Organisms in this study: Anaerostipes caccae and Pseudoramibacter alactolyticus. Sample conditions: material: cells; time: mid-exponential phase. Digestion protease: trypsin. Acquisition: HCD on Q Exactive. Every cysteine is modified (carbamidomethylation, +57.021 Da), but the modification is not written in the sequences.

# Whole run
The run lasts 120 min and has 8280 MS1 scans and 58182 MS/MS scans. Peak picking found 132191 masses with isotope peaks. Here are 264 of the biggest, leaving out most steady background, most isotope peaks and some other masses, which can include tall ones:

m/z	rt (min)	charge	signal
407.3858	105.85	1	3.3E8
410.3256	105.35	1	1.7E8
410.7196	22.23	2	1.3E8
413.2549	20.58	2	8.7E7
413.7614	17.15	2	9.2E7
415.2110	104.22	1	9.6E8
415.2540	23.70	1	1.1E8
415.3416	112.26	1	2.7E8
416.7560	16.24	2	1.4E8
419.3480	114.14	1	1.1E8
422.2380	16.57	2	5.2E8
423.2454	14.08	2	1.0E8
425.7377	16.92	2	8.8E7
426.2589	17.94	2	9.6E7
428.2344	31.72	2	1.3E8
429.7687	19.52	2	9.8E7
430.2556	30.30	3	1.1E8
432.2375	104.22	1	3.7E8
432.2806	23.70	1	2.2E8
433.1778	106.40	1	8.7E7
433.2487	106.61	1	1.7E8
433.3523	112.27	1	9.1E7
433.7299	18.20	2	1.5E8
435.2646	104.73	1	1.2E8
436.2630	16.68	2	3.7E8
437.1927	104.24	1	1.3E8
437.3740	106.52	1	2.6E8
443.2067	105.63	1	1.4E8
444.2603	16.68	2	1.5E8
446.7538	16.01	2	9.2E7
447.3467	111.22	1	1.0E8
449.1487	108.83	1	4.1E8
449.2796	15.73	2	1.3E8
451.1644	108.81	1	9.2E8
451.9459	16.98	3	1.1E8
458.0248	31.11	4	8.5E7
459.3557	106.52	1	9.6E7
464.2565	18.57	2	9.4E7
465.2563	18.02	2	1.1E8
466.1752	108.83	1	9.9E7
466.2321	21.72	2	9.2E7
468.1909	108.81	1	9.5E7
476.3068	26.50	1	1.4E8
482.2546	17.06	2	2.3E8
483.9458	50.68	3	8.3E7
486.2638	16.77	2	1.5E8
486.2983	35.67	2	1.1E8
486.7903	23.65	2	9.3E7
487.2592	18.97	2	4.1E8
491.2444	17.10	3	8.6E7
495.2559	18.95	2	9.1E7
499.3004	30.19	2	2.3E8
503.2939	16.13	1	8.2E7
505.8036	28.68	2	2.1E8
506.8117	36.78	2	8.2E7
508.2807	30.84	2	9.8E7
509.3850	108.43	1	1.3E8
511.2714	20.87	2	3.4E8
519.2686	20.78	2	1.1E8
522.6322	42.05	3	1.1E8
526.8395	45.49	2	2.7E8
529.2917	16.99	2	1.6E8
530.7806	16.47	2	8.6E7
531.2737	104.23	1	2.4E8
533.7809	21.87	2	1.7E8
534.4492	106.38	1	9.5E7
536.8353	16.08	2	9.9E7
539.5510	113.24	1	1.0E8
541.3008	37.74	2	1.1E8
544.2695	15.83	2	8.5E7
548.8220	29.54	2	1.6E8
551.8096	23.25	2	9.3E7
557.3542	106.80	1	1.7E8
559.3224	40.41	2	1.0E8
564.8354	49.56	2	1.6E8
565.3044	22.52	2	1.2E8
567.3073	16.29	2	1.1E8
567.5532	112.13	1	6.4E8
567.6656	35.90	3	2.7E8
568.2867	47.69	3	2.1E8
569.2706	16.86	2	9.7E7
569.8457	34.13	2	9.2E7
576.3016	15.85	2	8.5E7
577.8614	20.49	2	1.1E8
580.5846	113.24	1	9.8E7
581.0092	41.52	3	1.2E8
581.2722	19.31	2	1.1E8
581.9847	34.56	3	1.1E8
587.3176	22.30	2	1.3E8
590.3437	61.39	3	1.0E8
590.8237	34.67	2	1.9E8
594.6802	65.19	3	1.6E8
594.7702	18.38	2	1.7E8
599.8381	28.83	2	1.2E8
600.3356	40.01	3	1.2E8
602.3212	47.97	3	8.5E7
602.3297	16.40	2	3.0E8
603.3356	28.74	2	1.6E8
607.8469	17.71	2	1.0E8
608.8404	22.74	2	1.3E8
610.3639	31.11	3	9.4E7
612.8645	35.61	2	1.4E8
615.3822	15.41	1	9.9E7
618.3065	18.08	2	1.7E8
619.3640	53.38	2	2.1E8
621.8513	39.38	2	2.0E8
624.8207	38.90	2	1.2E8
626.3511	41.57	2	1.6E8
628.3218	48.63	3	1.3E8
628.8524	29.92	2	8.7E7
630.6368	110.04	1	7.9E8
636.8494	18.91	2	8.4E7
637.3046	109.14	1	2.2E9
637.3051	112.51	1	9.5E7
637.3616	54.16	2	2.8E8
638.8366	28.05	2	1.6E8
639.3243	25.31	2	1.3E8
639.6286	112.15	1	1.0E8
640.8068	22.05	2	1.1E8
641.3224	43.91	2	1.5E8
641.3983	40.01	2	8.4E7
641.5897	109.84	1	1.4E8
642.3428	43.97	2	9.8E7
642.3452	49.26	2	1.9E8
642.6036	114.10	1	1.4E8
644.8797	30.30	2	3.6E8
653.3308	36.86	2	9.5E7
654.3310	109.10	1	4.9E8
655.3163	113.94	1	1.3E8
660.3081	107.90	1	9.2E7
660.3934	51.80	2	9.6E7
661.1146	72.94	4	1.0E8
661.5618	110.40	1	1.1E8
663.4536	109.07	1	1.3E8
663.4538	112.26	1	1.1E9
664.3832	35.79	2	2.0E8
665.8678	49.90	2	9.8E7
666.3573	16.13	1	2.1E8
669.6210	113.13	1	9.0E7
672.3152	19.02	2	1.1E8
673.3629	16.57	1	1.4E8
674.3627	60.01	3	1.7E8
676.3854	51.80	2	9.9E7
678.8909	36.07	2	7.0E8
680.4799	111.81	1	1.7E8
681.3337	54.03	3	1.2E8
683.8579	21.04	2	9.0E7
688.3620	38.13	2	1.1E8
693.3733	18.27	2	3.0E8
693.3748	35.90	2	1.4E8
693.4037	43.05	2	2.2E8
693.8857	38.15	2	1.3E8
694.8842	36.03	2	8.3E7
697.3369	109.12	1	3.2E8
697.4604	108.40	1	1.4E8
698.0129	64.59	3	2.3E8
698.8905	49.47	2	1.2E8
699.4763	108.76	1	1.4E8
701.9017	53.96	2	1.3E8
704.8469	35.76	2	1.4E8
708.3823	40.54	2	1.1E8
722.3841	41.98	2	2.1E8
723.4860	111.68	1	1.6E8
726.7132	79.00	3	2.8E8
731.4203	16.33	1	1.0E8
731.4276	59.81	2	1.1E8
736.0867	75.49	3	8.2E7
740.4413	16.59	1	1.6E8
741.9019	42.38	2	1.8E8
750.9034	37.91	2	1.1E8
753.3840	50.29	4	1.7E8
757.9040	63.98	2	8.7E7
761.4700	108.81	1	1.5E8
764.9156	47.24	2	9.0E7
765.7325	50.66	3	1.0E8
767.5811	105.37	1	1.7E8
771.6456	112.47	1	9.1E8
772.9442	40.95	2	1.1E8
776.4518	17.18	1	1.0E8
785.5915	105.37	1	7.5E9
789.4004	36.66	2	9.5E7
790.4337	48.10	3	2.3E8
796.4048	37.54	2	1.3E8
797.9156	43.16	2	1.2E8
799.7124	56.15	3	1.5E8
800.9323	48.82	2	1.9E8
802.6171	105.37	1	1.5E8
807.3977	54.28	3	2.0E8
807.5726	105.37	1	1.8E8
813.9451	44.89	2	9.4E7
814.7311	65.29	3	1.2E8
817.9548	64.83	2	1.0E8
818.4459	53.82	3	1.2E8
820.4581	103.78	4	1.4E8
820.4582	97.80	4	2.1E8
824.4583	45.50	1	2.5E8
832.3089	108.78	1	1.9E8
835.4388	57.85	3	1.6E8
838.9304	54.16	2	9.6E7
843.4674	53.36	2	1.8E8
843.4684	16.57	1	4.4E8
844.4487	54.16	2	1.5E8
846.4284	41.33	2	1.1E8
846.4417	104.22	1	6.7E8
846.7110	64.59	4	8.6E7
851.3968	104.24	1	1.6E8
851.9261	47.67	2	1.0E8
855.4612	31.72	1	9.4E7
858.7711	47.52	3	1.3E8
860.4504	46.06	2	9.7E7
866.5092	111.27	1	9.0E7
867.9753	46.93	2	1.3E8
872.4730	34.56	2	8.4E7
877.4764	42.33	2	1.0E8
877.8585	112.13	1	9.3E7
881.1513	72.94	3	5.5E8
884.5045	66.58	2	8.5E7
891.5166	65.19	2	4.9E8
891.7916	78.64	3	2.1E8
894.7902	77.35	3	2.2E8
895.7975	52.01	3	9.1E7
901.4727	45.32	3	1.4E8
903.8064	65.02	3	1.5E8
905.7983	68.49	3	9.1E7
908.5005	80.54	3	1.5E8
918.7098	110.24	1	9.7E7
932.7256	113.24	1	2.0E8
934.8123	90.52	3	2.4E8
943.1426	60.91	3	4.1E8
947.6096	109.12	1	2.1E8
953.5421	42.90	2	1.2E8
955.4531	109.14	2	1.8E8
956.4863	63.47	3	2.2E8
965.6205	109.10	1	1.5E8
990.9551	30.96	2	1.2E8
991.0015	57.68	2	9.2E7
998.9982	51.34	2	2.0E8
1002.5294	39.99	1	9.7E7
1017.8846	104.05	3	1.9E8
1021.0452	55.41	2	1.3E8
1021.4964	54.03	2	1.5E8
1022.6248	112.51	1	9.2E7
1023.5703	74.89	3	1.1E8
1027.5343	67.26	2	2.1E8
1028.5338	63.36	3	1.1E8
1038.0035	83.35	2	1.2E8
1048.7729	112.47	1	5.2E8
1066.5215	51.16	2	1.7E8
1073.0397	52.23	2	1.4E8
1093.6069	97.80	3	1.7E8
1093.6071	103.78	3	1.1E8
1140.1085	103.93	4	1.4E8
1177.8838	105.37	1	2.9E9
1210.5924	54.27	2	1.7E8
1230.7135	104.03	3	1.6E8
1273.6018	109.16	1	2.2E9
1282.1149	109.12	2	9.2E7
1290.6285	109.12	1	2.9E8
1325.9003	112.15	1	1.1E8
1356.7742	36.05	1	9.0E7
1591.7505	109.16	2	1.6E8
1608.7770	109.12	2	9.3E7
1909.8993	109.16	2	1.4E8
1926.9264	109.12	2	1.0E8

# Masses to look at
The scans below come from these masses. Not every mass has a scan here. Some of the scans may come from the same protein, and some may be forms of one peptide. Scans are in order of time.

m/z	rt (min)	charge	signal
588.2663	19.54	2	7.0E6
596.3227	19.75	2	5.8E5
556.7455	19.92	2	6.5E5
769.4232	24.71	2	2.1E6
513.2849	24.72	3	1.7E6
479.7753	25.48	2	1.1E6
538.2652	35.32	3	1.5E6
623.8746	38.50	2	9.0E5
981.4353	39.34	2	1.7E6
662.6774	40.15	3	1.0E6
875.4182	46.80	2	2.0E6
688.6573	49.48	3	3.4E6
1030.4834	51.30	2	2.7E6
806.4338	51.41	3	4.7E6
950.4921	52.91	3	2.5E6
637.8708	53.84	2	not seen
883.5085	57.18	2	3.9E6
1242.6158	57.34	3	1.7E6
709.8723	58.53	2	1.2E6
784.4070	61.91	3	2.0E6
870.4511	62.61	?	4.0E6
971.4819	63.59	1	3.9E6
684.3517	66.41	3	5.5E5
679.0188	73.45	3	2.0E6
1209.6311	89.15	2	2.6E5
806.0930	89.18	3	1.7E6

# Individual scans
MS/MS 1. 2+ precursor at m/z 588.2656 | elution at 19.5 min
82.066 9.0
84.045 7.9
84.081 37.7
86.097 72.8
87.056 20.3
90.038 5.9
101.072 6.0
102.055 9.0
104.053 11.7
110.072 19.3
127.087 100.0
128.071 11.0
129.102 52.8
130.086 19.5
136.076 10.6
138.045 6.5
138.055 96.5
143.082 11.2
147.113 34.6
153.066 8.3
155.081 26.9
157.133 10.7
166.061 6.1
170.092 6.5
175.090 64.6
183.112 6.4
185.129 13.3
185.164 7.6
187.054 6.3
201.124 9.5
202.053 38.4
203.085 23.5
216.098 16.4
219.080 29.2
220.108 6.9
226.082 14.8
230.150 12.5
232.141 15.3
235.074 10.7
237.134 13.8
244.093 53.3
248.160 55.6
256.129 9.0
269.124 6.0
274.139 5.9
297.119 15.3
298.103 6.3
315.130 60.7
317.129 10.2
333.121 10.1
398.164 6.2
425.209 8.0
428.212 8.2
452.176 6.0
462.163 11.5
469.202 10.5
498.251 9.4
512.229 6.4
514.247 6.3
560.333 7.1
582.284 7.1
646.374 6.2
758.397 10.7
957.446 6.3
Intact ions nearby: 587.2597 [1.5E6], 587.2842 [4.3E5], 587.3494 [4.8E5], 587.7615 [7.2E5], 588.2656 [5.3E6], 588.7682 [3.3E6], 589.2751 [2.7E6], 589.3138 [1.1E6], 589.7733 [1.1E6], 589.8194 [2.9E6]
Annotated peaks: none
Best candidate: no reliable match

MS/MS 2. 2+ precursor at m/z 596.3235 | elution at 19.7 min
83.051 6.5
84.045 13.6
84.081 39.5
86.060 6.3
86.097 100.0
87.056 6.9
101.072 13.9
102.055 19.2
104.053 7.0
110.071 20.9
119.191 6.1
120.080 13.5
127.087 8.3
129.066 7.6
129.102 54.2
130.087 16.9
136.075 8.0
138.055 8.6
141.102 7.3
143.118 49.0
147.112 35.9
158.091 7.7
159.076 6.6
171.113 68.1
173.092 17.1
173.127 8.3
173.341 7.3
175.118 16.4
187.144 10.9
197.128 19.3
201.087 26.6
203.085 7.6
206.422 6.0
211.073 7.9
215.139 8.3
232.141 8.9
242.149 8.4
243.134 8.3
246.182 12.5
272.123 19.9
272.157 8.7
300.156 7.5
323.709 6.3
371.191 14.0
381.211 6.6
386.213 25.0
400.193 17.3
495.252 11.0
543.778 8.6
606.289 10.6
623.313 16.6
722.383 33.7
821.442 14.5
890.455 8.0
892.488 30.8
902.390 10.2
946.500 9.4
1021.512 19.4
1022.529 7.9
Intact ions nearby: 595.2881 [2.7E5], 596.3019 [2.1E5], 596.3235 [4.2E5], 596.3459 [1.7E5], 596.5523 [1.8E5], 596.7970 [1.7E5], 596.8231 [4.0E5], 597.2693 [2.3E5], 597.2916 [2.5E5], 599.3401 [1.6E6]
Annotated peaks:
147.112 y1 +K
381.211 y3 +YA
495.252 y4 +N
623.313 y5 +Q
722.383 y6 +V
821.442 y7 +V
892.488 y8 +A
171.113 b2 +VA
300.156 b3 +E
371.191 b4 +A
129.102 y1-18
130.087 y1-17
606.289 y5-17
143.118 a2
272.157 a3
272.123 int. AEA
84.045 immonium E-18
84.081 immonium K-17
87.056 immonium N
101.072 immonium Q
102.055 immonium E
136.075 immonium Y
Best candidate: VAEAVVQNYAK (confidence 99%)

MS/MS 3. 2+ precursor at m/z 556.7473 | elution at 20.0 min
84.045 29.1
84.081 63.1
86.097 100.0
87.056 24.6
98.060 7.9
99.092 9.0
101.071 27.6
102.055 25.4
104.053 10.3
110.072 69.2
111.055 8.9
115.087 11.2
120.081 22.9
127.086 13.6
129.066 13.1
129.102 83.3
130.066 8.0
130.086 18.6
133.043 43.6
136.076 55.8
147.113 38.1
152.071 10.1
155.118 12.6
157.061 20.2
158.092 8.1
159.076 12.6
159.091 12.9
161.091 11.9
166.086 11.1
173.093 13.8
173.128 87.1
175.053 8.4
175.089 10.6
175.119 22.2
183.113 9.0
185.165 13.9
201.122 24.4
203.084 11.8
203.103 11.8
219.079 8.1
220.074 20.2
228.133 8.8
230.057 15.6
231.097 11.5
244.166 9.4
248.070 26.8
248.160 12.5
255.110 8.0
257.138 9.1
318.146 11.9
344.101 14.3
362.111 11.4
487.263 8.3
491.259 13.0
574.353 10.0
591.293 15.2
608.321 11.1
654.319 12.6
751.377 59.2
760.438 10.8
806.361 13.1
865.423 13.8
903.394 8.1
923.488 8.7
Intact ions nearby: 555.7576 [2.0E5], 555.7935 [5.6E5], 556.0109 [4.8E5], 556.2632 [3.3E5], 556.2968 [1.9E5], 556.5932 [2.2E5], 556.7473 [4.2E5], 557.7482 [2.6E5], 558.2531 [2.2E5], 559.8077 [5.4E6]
Annotated peaks:
147.113 y1 +K
248.160 y2 +T
491.259 y4 +GW
654.319 y5 +Y
751.377 y6 +P
865.423 y7 +N
248.070 b2 +CS
362.111 b3 +N
129.102 y1-18
130.086 y1-17
230.057 b2-18
344.101 b3-18
133.043 a1
220.074 a2
318.146 int. PYG
84.081 immonium K-17
87.056 immonium N
136.076 immonium Y
159.091 immonium W
Best candidate: CSNPYGWTK (confidence 99%)

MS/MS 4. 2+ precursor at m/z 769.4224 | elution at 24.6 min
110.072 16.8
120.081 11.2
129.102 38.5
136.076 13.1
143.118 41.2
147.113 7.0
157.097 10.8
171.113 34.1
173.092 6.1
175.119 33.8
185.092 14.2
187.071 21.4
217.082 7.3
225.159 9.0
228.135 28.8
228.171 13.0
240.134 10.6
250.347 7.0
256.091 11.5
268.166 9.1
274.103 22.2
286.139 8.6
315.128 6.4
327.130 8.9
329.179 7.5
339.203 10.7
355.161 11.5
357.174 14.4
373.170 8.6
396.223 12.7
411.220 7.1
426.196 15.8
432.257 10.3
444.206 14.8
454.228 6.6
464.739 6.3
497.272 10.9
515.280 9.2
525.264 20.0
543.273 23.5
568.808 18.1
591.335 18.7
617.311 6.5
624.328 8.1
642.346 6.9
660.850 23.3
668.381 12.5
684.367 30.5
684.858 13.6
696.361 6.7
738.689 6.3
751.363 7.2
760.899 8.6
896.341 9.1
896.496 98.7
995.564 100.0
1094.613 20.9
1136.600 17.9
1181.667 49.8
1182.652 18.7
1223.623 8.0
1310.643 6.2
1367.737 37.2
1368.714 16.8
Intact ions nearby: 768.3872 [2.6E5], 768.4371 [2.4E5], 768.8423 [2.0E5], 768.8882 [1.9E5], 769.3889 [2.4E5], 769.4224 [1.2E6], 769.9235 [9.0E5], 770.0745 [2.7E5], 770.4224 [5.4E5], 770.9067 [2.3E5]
Annotated peaks:
175.119 y1 +R
896.496 y7
995.564 y8 +V
1181.667 y10 +SV
591.335 y10^2
1367.737 y12 +GE
684.367 y12^2
171.113 b2 +AV
228.135 b3 +G
357.174 b4 +E
444.206 b5 +S
543.273 b6 +V
642.346 b7 +V
751.363 y6-17
426.196 b5-18
525.264 b6-18
624.328 b7-18
1182.652 b12-18
143.118 a2
329.179 a4
515.280 a6
760.899 prec-17^2
129.102 int. VG-28
157.097 int. VG
187.071 int. GE
217.082 int. ES
228.171 int. VK
256.091 int. GES-18
268.166 int. PVA
274.103 int. GES
286.139 int. VGE
327.130 int. YY
373.170 int. VGES
136.076 immonium Y
Best candidate: AVGESVVKPVAYYR (confidence 99%)

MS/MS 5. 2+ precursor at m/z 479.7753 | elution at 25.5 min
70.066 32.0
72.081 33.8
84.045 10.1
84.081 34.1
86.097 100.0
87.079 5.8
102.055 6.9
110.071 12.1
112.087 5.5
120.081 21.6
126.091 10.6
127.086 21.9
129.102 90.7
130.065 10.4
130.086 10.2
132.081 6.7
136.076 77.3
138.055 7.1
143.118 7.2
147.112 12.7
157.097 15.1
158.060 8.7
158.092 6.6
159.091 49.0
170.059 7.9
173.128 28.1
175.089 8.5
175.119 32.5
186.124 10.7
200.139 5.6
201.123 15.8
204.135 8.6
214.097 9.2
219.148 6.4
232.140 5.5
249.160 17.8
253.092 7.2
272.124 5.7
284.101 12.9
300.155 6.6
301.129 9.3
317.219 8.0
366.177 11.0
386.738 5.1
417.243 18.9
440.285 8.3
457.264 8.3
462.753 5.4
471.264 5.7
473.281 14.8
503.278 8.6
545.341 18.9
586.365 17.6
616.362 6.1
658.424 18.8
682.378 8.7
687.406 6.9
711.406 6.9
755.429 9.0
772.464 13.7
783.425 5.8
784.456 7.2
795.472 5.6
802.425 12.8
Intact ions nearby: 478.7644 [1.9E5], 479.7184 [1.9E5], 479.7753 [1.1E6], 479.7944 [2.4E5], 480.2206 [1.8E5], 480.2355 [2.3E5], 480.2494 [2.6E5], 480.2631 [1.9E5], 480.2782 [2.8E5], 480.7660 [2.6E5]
Annotated peaks: none
Best candidate: unidentified

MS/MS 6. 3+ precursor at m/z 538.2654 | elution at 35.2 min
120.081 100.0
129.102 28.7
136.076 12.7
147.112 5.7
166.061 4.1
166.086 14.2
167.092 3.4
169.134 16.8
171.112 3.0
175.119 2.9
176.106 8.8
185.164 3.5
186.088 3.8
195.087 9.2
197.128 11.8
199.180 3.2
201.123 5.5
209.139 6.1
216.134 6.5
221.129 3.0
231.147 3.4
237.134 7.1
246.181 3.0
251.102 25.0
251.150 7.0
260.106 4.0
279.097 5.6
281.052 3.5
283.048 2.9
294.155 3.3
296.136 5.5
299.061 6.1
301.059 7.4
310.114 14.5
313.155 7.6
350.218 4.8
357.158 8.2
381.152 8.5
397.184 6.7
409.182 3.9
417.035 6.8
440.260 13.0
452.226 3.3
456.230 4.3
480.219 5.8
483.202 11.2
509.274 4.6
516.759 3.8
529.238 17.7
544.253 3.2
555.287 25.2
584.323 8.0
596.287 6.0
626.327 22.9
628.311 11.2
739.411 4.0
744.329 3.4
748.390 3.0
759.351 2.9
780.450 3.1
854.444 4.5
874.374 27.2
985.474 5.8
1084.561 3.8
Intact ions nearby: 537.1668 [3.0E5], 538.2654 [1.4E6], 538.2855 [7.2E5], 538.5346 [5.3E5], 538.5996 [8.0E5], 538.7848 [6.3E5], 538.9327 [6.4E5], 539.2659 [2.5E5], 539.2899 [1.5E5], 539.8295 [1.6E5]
Annotated peaks:
147.112 y1 +K
246.181 y2 +V
440.260 y4 +GH
555.287 y5 +D
626.327 y6 +A
739.411 y7 +L
854.444 y8 +D
985.474 y9 +M
1084.561 y10 +V
279.097 b2 +DY
529.238 b4 +IH
628.311 b5 +V
759.351 b6 +M
874.374 b7 +D
129.102 y1-18
251.102 a2
294.155 int. GHV
310.114 int. DGH
350.218 int. IHV
381.152 int. ADGH
409.182 int. DGHV
483.202 int. HVMD
136.076 immonium Y
Best candidate: DYIHVMDLADGHVK (confidence 99%)

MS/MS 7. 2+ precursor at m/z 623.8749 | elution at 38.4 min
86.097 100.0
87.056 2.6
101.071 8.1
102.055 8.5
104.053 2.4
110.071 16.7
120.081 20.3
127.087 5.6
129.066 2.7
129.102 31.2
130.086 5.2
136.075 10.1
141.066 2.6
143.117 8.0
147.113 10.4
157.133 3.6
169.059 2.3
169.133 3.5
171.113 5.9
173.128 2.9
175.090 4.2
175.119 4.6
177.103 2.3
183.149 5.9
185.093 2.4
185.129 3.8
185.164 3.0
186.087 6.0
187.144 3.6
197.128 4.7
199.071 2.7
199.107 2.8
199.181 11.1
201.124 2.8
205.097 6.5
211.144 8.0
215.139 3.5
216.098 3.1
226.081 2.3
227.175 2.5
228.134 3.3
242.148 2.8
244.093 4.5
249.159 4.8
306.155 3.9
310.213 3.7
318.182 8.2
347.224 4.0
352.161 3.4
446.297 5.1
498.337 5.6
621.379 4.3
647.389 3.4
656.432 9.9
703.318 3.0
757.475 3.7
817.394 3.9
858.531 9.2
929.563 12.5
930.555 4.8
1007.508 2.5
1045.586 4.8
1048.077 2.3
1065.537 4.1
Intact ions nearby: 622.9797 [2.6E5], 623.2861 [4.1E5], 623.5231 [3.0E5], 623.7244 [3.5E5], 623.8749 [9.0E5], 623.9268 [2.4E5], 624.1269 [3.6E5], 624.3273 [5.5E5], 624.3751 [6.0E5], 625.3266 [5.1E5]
Annotated peaks:
147.113 y1 +K
347.224 y3 +TV
446.297 y4 +V
656.432 y6 +PI
757.475 y7 +T
858.531 y8 +T
929.563 y9 +A
205.097 b2 +FG
318.182 b3 +I
129.102 y1-18
130.086 y1-17
177.103 a2
143.117 int. GI-28
157.133 int. IA-28
171.113 int. GI
173.128 int. VT-28
183.149 int. PI-28
185.129 int. IA
199.107 int. TP
201.124 int. VT
211.144 int. PI
242.148 int. GIA
310.213 int. PIV
86.097 immonium L/I
120.081 immonium F
Best candidate: FGIATTPIVTVK (confidence 99%)

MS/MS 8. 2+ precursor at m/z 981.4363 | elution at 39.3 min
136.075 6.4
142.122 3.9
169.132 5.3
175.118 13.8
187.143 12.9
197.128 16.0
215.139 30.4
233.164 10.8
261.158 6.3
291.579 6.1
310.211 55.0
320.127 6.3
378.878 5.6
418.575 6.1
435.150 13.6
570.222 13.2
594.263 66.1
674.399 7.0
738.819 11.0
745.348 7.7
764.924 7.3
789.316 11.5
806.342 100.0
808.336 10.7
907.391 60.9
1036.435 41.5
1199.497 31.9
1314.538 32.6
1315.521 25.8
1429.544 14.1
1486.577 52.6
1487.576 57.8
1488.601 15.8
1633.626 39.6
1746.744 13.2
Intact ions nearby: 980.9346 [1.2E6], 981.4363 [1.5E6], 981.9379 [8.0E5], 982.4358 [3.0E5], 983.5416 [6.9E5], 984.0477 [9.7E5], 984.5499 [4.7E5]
Annotated peaks:
175.118 y1 +R
594.263 y5
806.342 y7 +PD
907.391 y8 +T
1036.435 y9 +E
1199.497 y10 +Y
1314.538 y11 +D
1429.544 y12 +D
1486.577 y13 +G
1633.626 y14 +F
1746.744 y15 +I
215.139 b2 +LT
789.316 y7-17
197.128 b2-18
310.211 b3-18
187.143 a2
233.164 int. IF-28
261.158 int. IF
435.150 int. FGDD
136.075 immonium Y
1487.576 y13 M+1
Best candidate: LTIFGDDYETPDGTCTR picked at isotope +1 (confidence 99%)

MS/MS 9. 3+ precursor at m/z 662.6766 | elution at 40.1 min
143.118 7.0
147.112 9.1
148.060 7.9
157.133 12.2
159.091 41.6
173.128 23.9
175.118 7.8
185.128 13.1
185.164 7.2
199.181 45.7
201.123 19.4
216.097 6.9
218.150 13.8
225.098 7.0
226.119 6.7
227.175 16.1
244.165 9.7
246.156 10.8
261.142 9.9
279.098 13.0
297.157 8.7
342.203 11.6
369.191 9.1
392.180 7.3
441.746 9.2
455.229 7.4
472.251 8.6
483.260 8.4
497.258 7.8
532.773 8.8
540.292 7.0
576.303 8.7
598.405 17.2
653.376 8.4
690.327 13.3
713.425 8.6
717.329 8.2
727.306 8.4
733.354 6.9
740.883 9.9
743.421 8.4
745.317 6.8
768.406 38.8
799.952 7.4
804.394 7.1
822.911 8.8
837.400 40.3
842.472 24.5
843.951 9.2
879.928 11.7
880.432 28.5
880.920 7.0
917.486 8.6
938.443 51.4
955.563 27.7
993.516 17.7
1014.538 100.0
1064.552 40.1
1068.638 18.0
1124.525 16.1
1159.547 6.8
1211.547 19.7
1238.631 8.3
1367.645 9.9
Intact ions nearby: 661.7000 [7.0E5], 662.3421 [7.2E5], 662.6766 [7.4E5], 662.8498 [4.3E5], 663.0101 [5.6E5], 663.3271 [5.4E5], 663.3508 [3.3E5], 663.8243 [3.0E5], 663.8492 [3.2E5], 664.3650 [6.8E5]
Annotated peaks:
175.118 y1 +R
246.156 y2 +A
472.251 y4 +PE
917.486 y8
1014.538 y9 +P
576.303 y10^2 +H
1238.631 y11 +S
740.883 y13^2 +IE
879.928 y15^2 +DY
227.175 b2 +LL
342.203 b3 +D
455.229 y4-17
199.181 a2
392.180 int. LDY
880.432 y15^2 M+1
Best candidate: LLDYIESHPGFIQPEAR picked at isotope +1 (confidence 99%)

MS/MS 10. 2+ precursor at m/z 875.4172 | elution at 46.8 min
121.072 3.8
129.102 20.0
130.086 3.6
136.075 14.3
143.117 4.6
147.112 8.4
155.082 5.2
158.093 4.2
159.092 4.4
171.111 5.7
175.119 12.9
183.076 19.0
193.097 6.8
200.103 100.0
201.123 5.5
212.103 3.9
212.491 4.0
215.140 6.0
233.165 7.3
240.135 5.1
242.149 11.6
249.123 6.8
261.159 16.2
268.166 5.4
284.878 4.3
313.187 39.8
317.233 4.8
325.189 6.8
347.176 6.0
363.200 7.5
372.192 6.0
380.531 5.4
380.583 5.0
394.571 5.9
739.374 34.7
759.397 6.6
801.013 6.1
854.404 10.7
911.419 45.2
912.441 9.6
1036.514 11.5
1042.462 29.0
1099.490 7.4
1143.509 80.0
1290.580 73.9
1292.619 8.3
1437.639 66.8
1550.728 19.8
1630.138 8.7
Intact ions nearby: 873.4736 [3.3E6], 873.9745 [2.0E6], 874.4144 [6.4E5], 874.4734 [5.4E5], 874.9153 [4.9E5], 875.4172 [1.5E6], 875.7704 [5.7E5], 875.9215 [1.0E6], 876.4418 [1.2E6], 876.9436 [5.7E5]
Annotated peaks:
175.119 y1 +R
363.200 y3 +TS
739.374 y6 +TQF
854.404 y7 +D
911.419 y8 +G
1042.462 y9 +M
1143.509 y10 +T
1290.580 y11 +F
1437.639 y12 +F
1550.728 y13 +I
200.103 b2 +AQ
313.187 b3 +I
158.093 y1-17
183.076 b2-17
233.165 int. IF-28
242.149 int. QI
249.123 int. FT
261.159 int. IF
Best candidate: AQIFFTMGDTQFTSR (confidence 99%)

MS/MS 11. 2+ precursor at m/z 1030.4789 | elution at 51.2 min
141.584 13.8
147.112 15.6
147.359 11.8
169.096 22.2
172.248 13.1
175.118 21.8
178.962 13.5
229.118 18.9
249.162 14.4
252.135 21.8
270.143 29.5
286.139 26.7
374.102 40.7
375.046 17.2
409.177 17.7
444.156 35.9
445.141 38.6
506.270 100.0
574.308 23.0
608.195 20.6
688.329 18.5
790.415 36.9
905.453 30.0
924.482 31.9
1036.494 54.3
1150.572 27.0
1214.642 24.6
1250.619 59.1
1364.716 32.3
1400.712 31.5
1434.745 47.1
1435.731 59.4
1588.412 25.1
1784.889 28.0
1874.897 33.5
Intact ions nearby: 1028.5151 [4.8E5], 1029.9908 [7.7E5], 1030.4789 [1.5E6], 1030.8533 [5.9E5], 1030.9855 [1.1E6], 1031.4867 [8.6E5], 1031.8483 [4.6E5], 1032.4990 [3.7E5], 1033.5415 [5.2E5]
Annotated peaks: none
Best candidate: not identified

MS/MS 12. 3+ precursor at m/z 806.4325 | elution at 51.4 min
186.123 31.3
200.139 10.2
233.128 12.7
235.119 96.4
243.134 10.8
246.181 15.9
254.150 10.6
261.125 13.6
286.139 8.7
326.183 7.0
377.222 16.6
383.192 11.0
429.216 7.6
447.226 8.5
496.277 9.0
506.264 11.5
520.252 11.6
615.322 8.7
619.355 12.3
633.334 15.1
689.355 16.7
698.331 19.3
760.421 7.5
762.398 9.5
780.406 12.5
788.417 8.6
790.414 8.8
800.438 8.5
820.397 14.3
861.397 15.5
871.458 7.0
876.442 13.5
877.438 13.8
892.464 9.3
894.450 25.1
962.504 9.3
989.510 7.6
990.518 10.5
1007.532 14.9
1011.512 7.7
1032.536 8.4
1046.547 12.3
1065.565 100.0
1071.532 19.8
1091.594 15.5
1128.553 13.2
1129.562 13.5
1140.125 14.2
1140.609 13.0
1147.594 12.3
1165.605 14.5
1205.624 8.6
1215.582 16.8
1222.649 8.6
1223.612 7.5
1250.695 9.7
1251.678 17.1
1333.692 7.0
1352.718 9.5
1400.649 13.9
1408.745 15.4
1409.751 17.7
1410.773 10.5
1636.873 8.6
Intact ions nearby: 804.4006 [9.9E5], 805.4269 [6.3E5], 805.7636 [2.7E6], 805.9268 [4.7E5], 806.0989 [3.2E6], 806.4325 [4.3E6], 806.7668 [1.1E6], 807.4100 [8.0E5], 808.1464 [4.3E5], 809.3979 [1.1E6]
Annotated peaks:
246.181 y2 +VK
377.222 y3 +M
506.264 y4 +E
619.355 y5 +L
1065.565 y9
1250.695 y11 +GK
1408.745 y13 +GT
235.119 b2 +HP
520.252 b5 +GVE
633.334 b6 +I
780.406 b7 +F
894.450 b8 +N
1007.532 b9 +L
1165.605 b11 +GT
788.417 y7-17
615.322 b6-18
762.398 b7-18
876.442 b8-18
1046.547 b10-18
1147.594 b11-18
1333.692 b13-17
1011.512 b19-17^2
186.123 int. GK
233.128 int. PY-28
243.134 int. EI
254.150 int. PGV
261.125 int. PY
286.139 int. GVE
383.192 int. PGVE
447.226 int. PYSV
496.277 int. PGVEI
689.355 int. PYSVLE
877.438 b8-18 M+1
1409.751 y13 M+1
Best candidate: HPGVEIFNLGTGKPYSVLEMVK picked at isotope +2 (confidence 99%)

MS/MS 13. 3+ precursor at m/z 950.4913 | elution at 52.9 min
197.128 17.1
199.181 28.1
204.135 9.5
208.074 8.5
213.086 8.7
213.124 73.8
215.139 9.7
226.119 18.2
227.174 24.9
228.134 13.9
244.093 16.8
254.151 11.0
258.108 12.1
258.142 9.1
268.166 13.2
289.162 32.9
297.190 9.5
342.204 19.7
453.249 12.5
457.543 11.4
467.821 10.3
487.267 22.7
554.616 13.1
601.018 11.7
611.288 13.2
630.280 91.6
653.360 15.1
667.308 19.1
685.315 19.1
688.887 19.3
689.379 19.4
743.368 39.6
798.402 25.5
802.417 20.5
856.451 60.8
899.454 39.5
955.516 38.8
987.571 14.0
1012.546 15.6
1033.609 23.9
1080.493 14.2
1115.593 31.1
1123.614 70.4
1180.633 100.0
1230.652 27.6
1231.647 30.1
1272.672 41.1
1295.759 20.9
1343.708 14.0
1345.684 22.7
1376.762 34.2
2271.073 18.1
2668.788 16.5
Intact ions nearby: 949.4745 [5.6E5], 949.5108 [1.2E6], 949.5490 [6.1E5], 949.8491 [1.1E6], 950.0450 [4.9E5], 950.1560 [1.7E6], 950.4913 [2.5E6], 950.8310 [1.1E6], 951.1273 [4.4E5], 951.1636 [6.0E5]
Annotated peaks:
289.162 y2 +NR
630.280 y5 +PED
743.368 y6 +L
856.451 y7 +I
955.516 y8 +V
1123.614 y10 +PA
1180.633 y11 +G
1376.762 y13 +PV
688.887 y13^2
685.315 b6
798.402 b7 +I
899.454 b8 +T
1012.546 b9 +I
667.308 b6-18
197.128 int. PV
199.181 int. IL-28
215.139 int. IT
226.119 int. GPA
227.174 int. IL
228.134 int. IN
244.093 int. DQ
254.151 int. PVG
258.108 int. QE
268.166 int. PAV
Best candidate: AIDQEQITINMTNPVGPAVILPEDNR picked at isotope +1 (confidence 85%)

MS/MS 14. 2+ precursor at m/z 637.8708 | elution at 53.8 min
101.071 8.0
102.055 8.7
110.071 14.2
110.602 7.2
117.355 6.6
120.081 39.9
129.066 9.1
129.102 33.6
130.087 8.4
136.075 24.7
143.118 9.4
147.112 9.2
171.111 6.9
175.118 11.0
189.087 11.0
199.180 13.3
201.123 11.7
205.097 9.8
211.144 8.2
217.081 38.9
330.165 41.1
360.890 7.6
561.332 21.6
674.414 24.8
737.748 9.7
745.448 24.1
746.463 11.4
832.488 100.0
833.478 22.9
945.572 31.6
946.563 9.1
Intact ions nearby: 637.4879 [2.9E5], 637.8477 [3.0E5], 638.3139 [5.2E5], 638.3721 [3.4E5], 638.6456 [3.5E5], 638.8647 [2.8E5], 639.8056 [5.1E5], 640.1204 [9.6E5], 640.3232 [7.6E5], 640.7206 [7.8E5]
Annotated peaks:
175.118 y1 +R
561.332 y5
674.414 y6 +L
745.448 y7 +A
832.488 y8 +S
945.572 y9 +I
217.081 b2 +TD
330.165 b3 +L
189.087 a2
201.123 int. IS
Best candidate: TDLISALSLVSR (confidence 99%)

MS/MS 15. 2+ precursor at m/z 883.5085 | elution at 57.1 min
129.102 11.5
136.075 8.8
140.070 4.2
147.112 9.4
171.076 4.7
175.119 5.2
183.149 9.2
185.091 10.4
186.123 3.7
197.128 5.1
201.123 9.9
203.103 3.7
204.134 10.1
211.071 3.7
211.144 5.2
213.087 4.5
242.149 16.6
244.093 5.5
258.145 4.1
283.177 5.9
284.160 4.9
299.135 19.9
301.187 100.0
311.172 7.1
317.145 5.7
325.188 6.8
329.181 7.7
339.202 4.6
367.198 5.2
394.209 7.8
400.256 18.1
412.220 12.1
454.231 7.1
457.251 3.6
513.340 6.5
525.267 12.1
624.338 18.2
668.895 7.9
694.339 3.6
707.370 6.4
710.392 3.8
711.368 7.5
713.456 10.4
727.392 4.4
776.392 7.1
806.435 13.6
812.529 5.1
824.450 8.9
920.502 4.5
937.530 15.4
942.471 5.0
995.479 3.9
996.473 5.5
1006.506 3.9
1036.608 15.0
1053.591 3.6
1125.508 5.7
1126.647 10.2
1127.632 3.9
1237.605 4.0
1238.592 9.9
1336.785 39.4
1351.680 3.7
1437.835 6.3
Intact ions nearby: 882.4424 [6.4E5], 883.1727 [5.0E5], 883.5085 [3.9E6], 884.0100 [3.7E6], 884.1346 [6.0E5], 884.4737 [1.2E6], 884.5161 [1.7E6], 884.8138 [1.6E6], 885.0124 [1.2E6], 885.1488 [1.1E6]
Annotated peaks:
147.112 y1 +K
204.134 y2 +G
301.187 y3 +P
400.256 y4 +V
513.340 y5 +I
713.456 y7 +SI
812.529 y8 +V
1126.647 y11 +NEA
1336.785 y13 +PI
668.895 y13^2
1437.835 y14 +T
242.149 b3 +GAL
329.181 b4 +S
129.102 y1-18
186.123 y2-18
283.177 y3-18
284.160 y3-17
311.172 b4-18
412.220 b5-18
183.149 int. PI-28
197.128 int. VP
201.123 int. LS
211.144 int. PI
244.093 int. NE
258.145 int. AVS
325.188 int. PIN
454.231 int. PINE
525.267 int. PINEA
624.338 int. PINEAV
Best candidate: GALSTPINEAVSIIVPGK (confidence 99%)

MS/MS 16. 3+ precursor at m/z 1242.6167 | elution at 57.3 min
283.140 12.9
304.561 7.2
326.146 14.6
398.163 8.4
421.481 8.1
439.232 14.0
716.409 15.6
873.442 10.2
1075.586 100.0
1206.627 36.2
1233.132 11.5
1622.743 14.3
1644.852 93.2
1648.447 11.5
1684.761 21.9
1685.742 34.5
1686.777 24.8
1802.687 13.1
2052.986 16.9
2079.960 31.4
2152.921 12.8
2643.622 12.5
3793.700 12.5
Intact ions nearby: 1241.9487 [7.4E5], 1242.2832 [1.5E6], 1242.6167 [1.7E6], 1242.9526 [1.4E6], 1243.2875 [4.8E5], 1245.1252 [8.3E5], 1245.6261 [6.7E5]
Annotated peaks:
716.409 y7
1075.586 y10 +PYV
1206.627 y11 +M
1644.852 y15
1684.761 b16
2079.960 b20
283.140 a2
326.146 int. PNN
398.163 int. DPQG
439.232 int. IPNN
Best candidate: YFNPIGAHPSGEIGEDPQGIPNNLMPYVSQVAVGR picked at isotope +2 (confidence 60%)

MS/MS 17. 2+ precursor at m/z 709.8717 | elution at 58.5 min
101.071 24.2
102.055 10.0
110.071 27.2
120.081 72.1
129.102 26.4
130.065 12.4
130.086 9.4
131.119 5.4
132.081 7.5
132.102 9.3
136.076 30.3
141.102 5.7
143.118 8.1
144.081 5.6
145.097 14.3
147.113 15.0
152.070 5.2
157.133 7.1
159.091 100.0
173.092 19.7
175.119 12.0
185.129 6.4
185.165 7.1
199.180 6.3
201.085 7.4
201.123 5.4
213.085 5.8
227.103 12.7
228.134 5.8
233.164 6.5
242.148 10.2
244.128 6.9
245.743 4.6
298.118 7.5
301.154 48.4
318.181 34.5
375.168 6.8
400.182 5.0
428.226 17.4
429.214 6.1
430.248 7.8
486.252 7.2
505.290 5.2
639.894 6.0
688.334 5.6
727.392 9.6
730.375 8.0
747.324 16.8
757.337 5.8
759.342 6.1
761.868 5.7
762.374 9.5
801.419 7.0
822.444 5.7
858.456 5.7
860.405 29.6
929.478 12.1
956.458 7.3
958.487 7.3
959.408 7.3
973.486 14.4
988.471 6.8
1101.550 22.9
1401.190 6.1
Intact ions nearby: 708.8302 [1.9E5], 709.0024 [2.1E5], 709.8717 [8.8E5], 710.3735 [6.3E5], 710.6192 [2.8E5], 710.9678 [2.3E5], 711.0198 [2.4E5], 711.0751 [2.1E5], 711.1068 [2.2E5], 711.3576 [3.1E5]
Annotated peaks:
132.102 y1 +L
318.181 y2 +W
173.092 b2 +TA
244.128 b3 +A
375.168 b4 +M
747.324 b7 +KED
860.405 b8 +I
973.486 b9 +L
1101.550 b10 +Q
428.226 y3-18
429.214 y3-17
956.458 b9-17
145.097 a2
486.252 int. KEDI
101.071 immonium Q
102.055 immonium E
159.091 immonium W
Best candidate: TAAMKEDILQWL (confidence 99%)

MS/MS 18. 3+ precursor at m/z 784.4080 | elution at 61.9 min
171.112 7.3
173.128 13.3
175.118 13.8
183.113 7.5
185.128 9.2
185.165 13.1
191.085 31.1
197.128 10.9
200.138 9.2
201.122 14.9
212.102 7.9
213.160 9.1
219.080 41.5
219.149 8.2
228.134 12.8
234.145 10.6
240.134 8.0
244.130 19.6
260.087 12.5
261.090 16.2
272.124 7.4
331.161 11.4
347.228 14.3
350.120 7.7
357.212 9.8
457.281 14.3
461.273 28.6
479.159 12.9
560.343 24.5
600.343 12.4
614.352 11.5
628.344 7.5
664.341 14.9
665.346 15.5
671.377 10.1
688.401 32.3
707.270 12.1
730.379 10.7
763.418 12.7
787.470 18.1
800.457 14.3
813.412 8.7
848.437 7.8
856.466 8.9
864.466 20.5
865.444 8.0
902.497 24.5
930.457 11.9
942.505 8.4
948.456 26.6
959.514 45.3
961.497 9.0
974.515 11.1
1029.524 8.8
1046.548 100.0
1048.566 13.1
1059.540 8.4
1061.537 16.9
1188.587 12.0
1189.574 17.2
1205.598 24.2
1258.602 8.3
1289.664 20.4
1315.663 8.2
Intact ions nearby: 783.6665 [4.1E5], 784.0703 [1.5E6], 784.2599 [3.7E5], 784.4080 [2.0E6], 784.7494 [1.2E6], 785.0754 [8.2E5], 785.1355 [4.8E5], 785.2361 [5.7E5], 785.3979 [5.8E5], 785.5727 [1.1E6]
Annotated peaks:
234.145 y2 +SK
347.228 y3 +L
461.273 y4 +N
560.343 y5 +V
688.401 y6 +Q
787.470 y7 +V
902.497 y8 +D
959.514 y9 +G
1046.548 y10 +S
1289.664 y13 +SGV
219.080 b2 +SM
350.120 b3 +M
479.159 b4 +E
707.270 b6 +LD
948.456 b8 +KL
1061.537 b9 +L
1205.598 b11 +SG
671.377 y6-17
942.505 y9-17
1029.524 y10-17
930.457 b8-18
191.085 a2
173.128 int. LS-28
183.113 int. LS-18
200.138 int. VQ-28
201.122 int. LS
228.134 int. VQ
244.130 int. DK
260.087 int. SGD
261.090 int. ME
272.124 int. GDV
331.161 int. SGVS
357.212 int. LDK
Best candidate: SMMELDKLLSGVSGDVQVNLSK picked at isotope +1 (confidence 99%)

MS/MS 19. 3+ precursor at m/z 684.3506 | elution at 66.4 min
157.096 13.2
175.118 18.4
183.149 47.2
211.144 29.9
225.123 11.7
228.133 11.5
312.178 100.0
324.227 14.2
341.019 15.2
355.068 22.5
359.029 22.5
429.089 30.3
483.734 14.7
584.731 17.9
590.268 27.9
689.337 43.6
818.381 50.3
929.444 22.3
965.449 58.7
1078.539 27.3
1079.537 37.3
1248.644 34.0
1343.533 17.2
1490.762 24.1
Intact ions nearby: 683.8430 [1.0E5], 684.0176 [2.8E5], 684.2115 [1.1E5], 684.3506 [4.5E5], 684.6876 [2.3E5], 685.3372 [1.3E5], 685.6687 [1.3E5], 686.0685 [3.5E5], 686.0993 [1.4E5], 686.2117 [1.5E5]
Annotated peaks:
175.118 y1 +R
312.178 y2 +H
590.268 y4 +YD
689.337 y5 +V
818.381 y6 +E
965.449 y7 +F
1078.539 y8 +L
1248.644 y10 +GI
1490.762 y12 +LE
183.149 int. PI-28
211.144 int. PI
324.227 int. PIL
1079.537 y8 M+1
Best candidate: TTM(+15.99)PILEGILFEVYDHR picked at isotope +1 (confidence 85%); TTMP(+15.99)ILEGILFEVYDHR picked at isotope +1 (confidence 10%)
The peaks do not settle the modification site.

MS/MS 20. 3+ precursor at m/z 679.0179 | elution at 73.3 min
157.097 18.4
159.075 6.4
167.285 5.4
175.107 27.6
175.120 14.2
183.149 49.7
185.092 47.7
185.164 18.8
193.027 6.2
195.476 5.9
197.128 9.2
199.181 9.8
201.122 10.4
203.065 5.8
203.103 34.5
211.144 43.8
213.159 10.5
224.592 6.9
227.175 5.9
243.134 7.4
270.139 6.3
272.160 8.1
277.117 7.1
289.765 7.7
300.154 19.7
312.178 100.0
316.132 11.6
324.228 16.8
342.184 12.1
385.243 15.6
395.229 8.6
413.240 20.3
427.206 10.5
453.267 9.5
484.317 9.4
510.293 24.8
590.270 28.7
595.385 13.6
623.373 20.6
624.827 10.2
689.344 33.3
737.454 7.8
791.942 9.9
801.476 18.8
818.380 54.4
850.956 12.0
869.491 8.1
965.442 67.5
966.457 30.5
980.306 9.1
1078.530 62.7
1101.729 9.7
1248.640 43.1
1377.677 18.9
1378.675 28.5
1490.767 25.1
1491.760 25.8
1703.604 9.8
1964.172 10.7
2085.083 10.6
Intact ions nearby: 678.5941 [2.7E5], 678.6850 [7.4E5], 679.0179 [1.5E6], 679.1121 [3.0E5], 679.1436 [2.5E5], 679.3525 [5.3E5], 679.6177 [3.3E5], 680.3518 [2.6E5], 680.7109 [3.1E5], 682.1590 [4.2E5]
Annotated peaks:
175.120 y1 +R
312.178 y2 +H
427.206 y3 +D
590.270 y4 +Y
689.344 y5 +V
818.380 y6 +E
965.442 y7 +F
1078.530 y8 +L
1248.640 y10 +GI
624.827 y10^2
1377.677 y11 +E
1490.767 y12 +L
850.956 y14^2 +PI
203.103 b2 +TT
185.092 b2-18
316.132 b3-18
175.107 a2
183.149 int. PI-28
199.181 int. IL-28
211.144 int. PI
227.175 int. IL
243.134 int. LE
277.117 int. FE
300.154 int. LEG
324.228 int. PIL
342.184 int. MPI
413.240 int. ILEG
510.293 int. PILEG
623.373 int. PILEGI
1378.675 y11 M+1
1491.760 y12 M+1
Best candidate: TTMPILEGILFEVYDHR picked at isotope +1 (confidence 99%)

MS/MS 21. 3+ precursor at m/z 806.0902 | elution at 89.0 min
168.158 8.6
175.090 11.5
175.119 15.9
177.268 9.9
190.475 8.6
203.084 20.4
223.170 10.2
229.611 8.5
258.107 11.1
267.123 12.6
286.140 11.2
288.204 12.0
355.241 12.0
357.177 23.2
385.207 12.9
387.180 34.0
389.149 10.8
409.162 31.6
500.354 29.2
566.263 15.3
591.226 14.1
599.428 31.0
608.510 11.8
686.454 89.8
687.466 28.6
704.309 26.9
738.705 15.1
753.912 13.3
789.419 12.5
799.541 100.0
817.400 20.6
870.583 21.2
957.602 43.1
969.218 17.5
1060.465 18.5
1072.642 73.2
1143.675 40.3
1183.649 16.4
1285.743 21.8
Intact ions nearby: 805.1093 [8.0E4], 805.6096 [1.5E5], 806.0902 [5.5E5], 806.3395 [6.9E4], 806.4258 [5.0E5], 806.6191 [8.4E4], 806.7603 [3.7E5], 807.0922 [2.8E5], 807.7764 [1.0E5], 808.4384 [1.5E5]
Annotated peaks:
175.119 y1 +R
288.204 y2 +L
500.354 y4 +VL
599.428 y5 +V
686.454 y6 +S
799.541 y7 +L
870.583 y8 +A
957.602 y9 +S
1072.642 y10 +D
1143.675 y11 +A
1285.743 y13 +AA
203.084 b2 +AM
591.226 b5 +MEQ
704.309 b6 +I
817.400 b7 +L
1060.465 b9 +QD
175.090 a2
258.107 int. EQ
357.177 int. LQD
389.149 int. MEQ
Best candidate: AMMEQILQDAAAADSALSVVLLR (confidence 99%)

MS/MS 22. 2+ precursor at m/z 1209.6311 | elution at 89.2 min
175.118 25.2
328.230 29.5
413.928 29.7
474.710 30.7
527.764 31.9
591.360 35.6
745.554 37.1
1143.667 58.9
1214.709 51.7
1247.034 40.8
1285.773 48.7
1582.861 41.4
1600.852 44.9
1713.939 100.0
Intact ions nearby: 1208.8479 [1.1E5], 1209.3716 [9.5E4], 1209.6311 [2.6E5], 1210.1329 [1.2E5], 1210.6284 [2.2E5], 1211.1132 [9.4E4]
Annotated peaks:
175.118 y1 +R
1143.667 y11
1214.709 y12 +A
1600.852 y16
1713.939 y17 +L
1582.861 y16-18
Best candidate: AMMEQILQ(+0.98)DAAAADSALSVVLLR picked at isotope +1 (confidence 80%)

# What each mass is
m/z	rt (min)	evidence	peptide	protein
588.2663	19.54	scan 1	no label	-
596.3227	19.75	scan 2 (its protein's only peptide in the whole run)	VAEAVVQNYAK	metG (rests on one peptide)
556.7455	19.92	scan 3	CSNPYGWTK	galE
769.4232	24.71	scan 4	AVGESVVKPVAYYR	galE
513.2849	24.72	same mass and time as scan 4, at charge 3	AVGESVVKPVAYYR	galE
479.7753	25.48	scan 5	no label	-
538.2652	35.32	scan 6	DYIHVMDLADGHVK	galE
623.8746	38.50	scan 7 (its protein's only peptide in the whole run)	FGIATTPIVTVK	pyrE (rests on one peptide)
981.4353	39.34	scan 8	LTIFGDDYETPDGTCTR picked at isotope +1	galE
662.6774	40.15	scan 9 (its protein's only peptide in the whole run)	LLDYIESHPGFIQPEAR picked at isotope +1	metG (rests on one peptide)
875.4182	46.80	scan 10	AQIFFTMGDTQFTSR	dnaN
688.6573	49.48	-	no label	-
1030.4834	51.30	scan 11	no label	-
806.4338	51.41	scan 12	HPGVEIFNLGTGKPYSVLEMVK picked at isotope +2	galE
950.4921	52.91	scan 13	AIDQEQITINMTNPVGPAVILPEDNR picked at isotope +1	dnaN
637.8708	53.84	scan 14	TDLISALSLVSR	dnaN
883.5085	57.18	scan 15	GALSTPINEAVSIIVPGK	dnaN
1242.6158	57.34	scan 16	YFNPIGAHPSGEIGEDPQGIPNNLMPYVSQVAVGR picked at isotope +2 (uncertain)	galE, if the peptide is right
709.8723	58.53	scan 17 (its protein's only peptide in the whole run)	TAAMKEDILQWL	pyrF (rests on one peptide)
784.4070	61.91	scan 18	SMMELDKLLSGVSGDVQVNLSK picked at isotope +1	dnaN
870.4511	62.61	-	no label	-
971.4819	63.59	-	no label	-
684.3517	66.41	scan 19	TTM(+15.99)PILEGILFEVYDHR picked at isotope +1 (site uncertain)	dnaN
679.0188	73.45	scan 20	TTMPILEGILFEVYDHR picked at isotope +1	dnaN
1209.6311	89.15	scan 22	AMMEQILQ(+0.98)DAAAADSALSVVLLR picked at isotope +1 (uncertain)	galE, if the peptide is right
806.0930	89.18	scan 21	AMMEQILQDAAAADSALSVVLLR	galE

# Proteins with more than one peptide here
- Scans 2 and 9: 2 peptides of Methionine--tRNA ligase (metG, E6MIK2). These scans cover residues 246-262 and 464-474 of its 724 residues.
- Scans 3, 4, 6, 8, 12 and 21: 6 peptides of UDP-glucose 4-epimerase (galE, E6MFA7). These scans cover residues 85-98, 145-176, 215-245 and 253-274 of its 341 residues. Scans 16 and 22 may belong here too.
- Scans 10, 13, 14, 15, 18, 19 and 20: 6 peptides of Beta sliding clamp (dnaN, E6MIM8). These scans cover residues 8-19, 25-41, 181-235 and 330-355 of its 369 residues.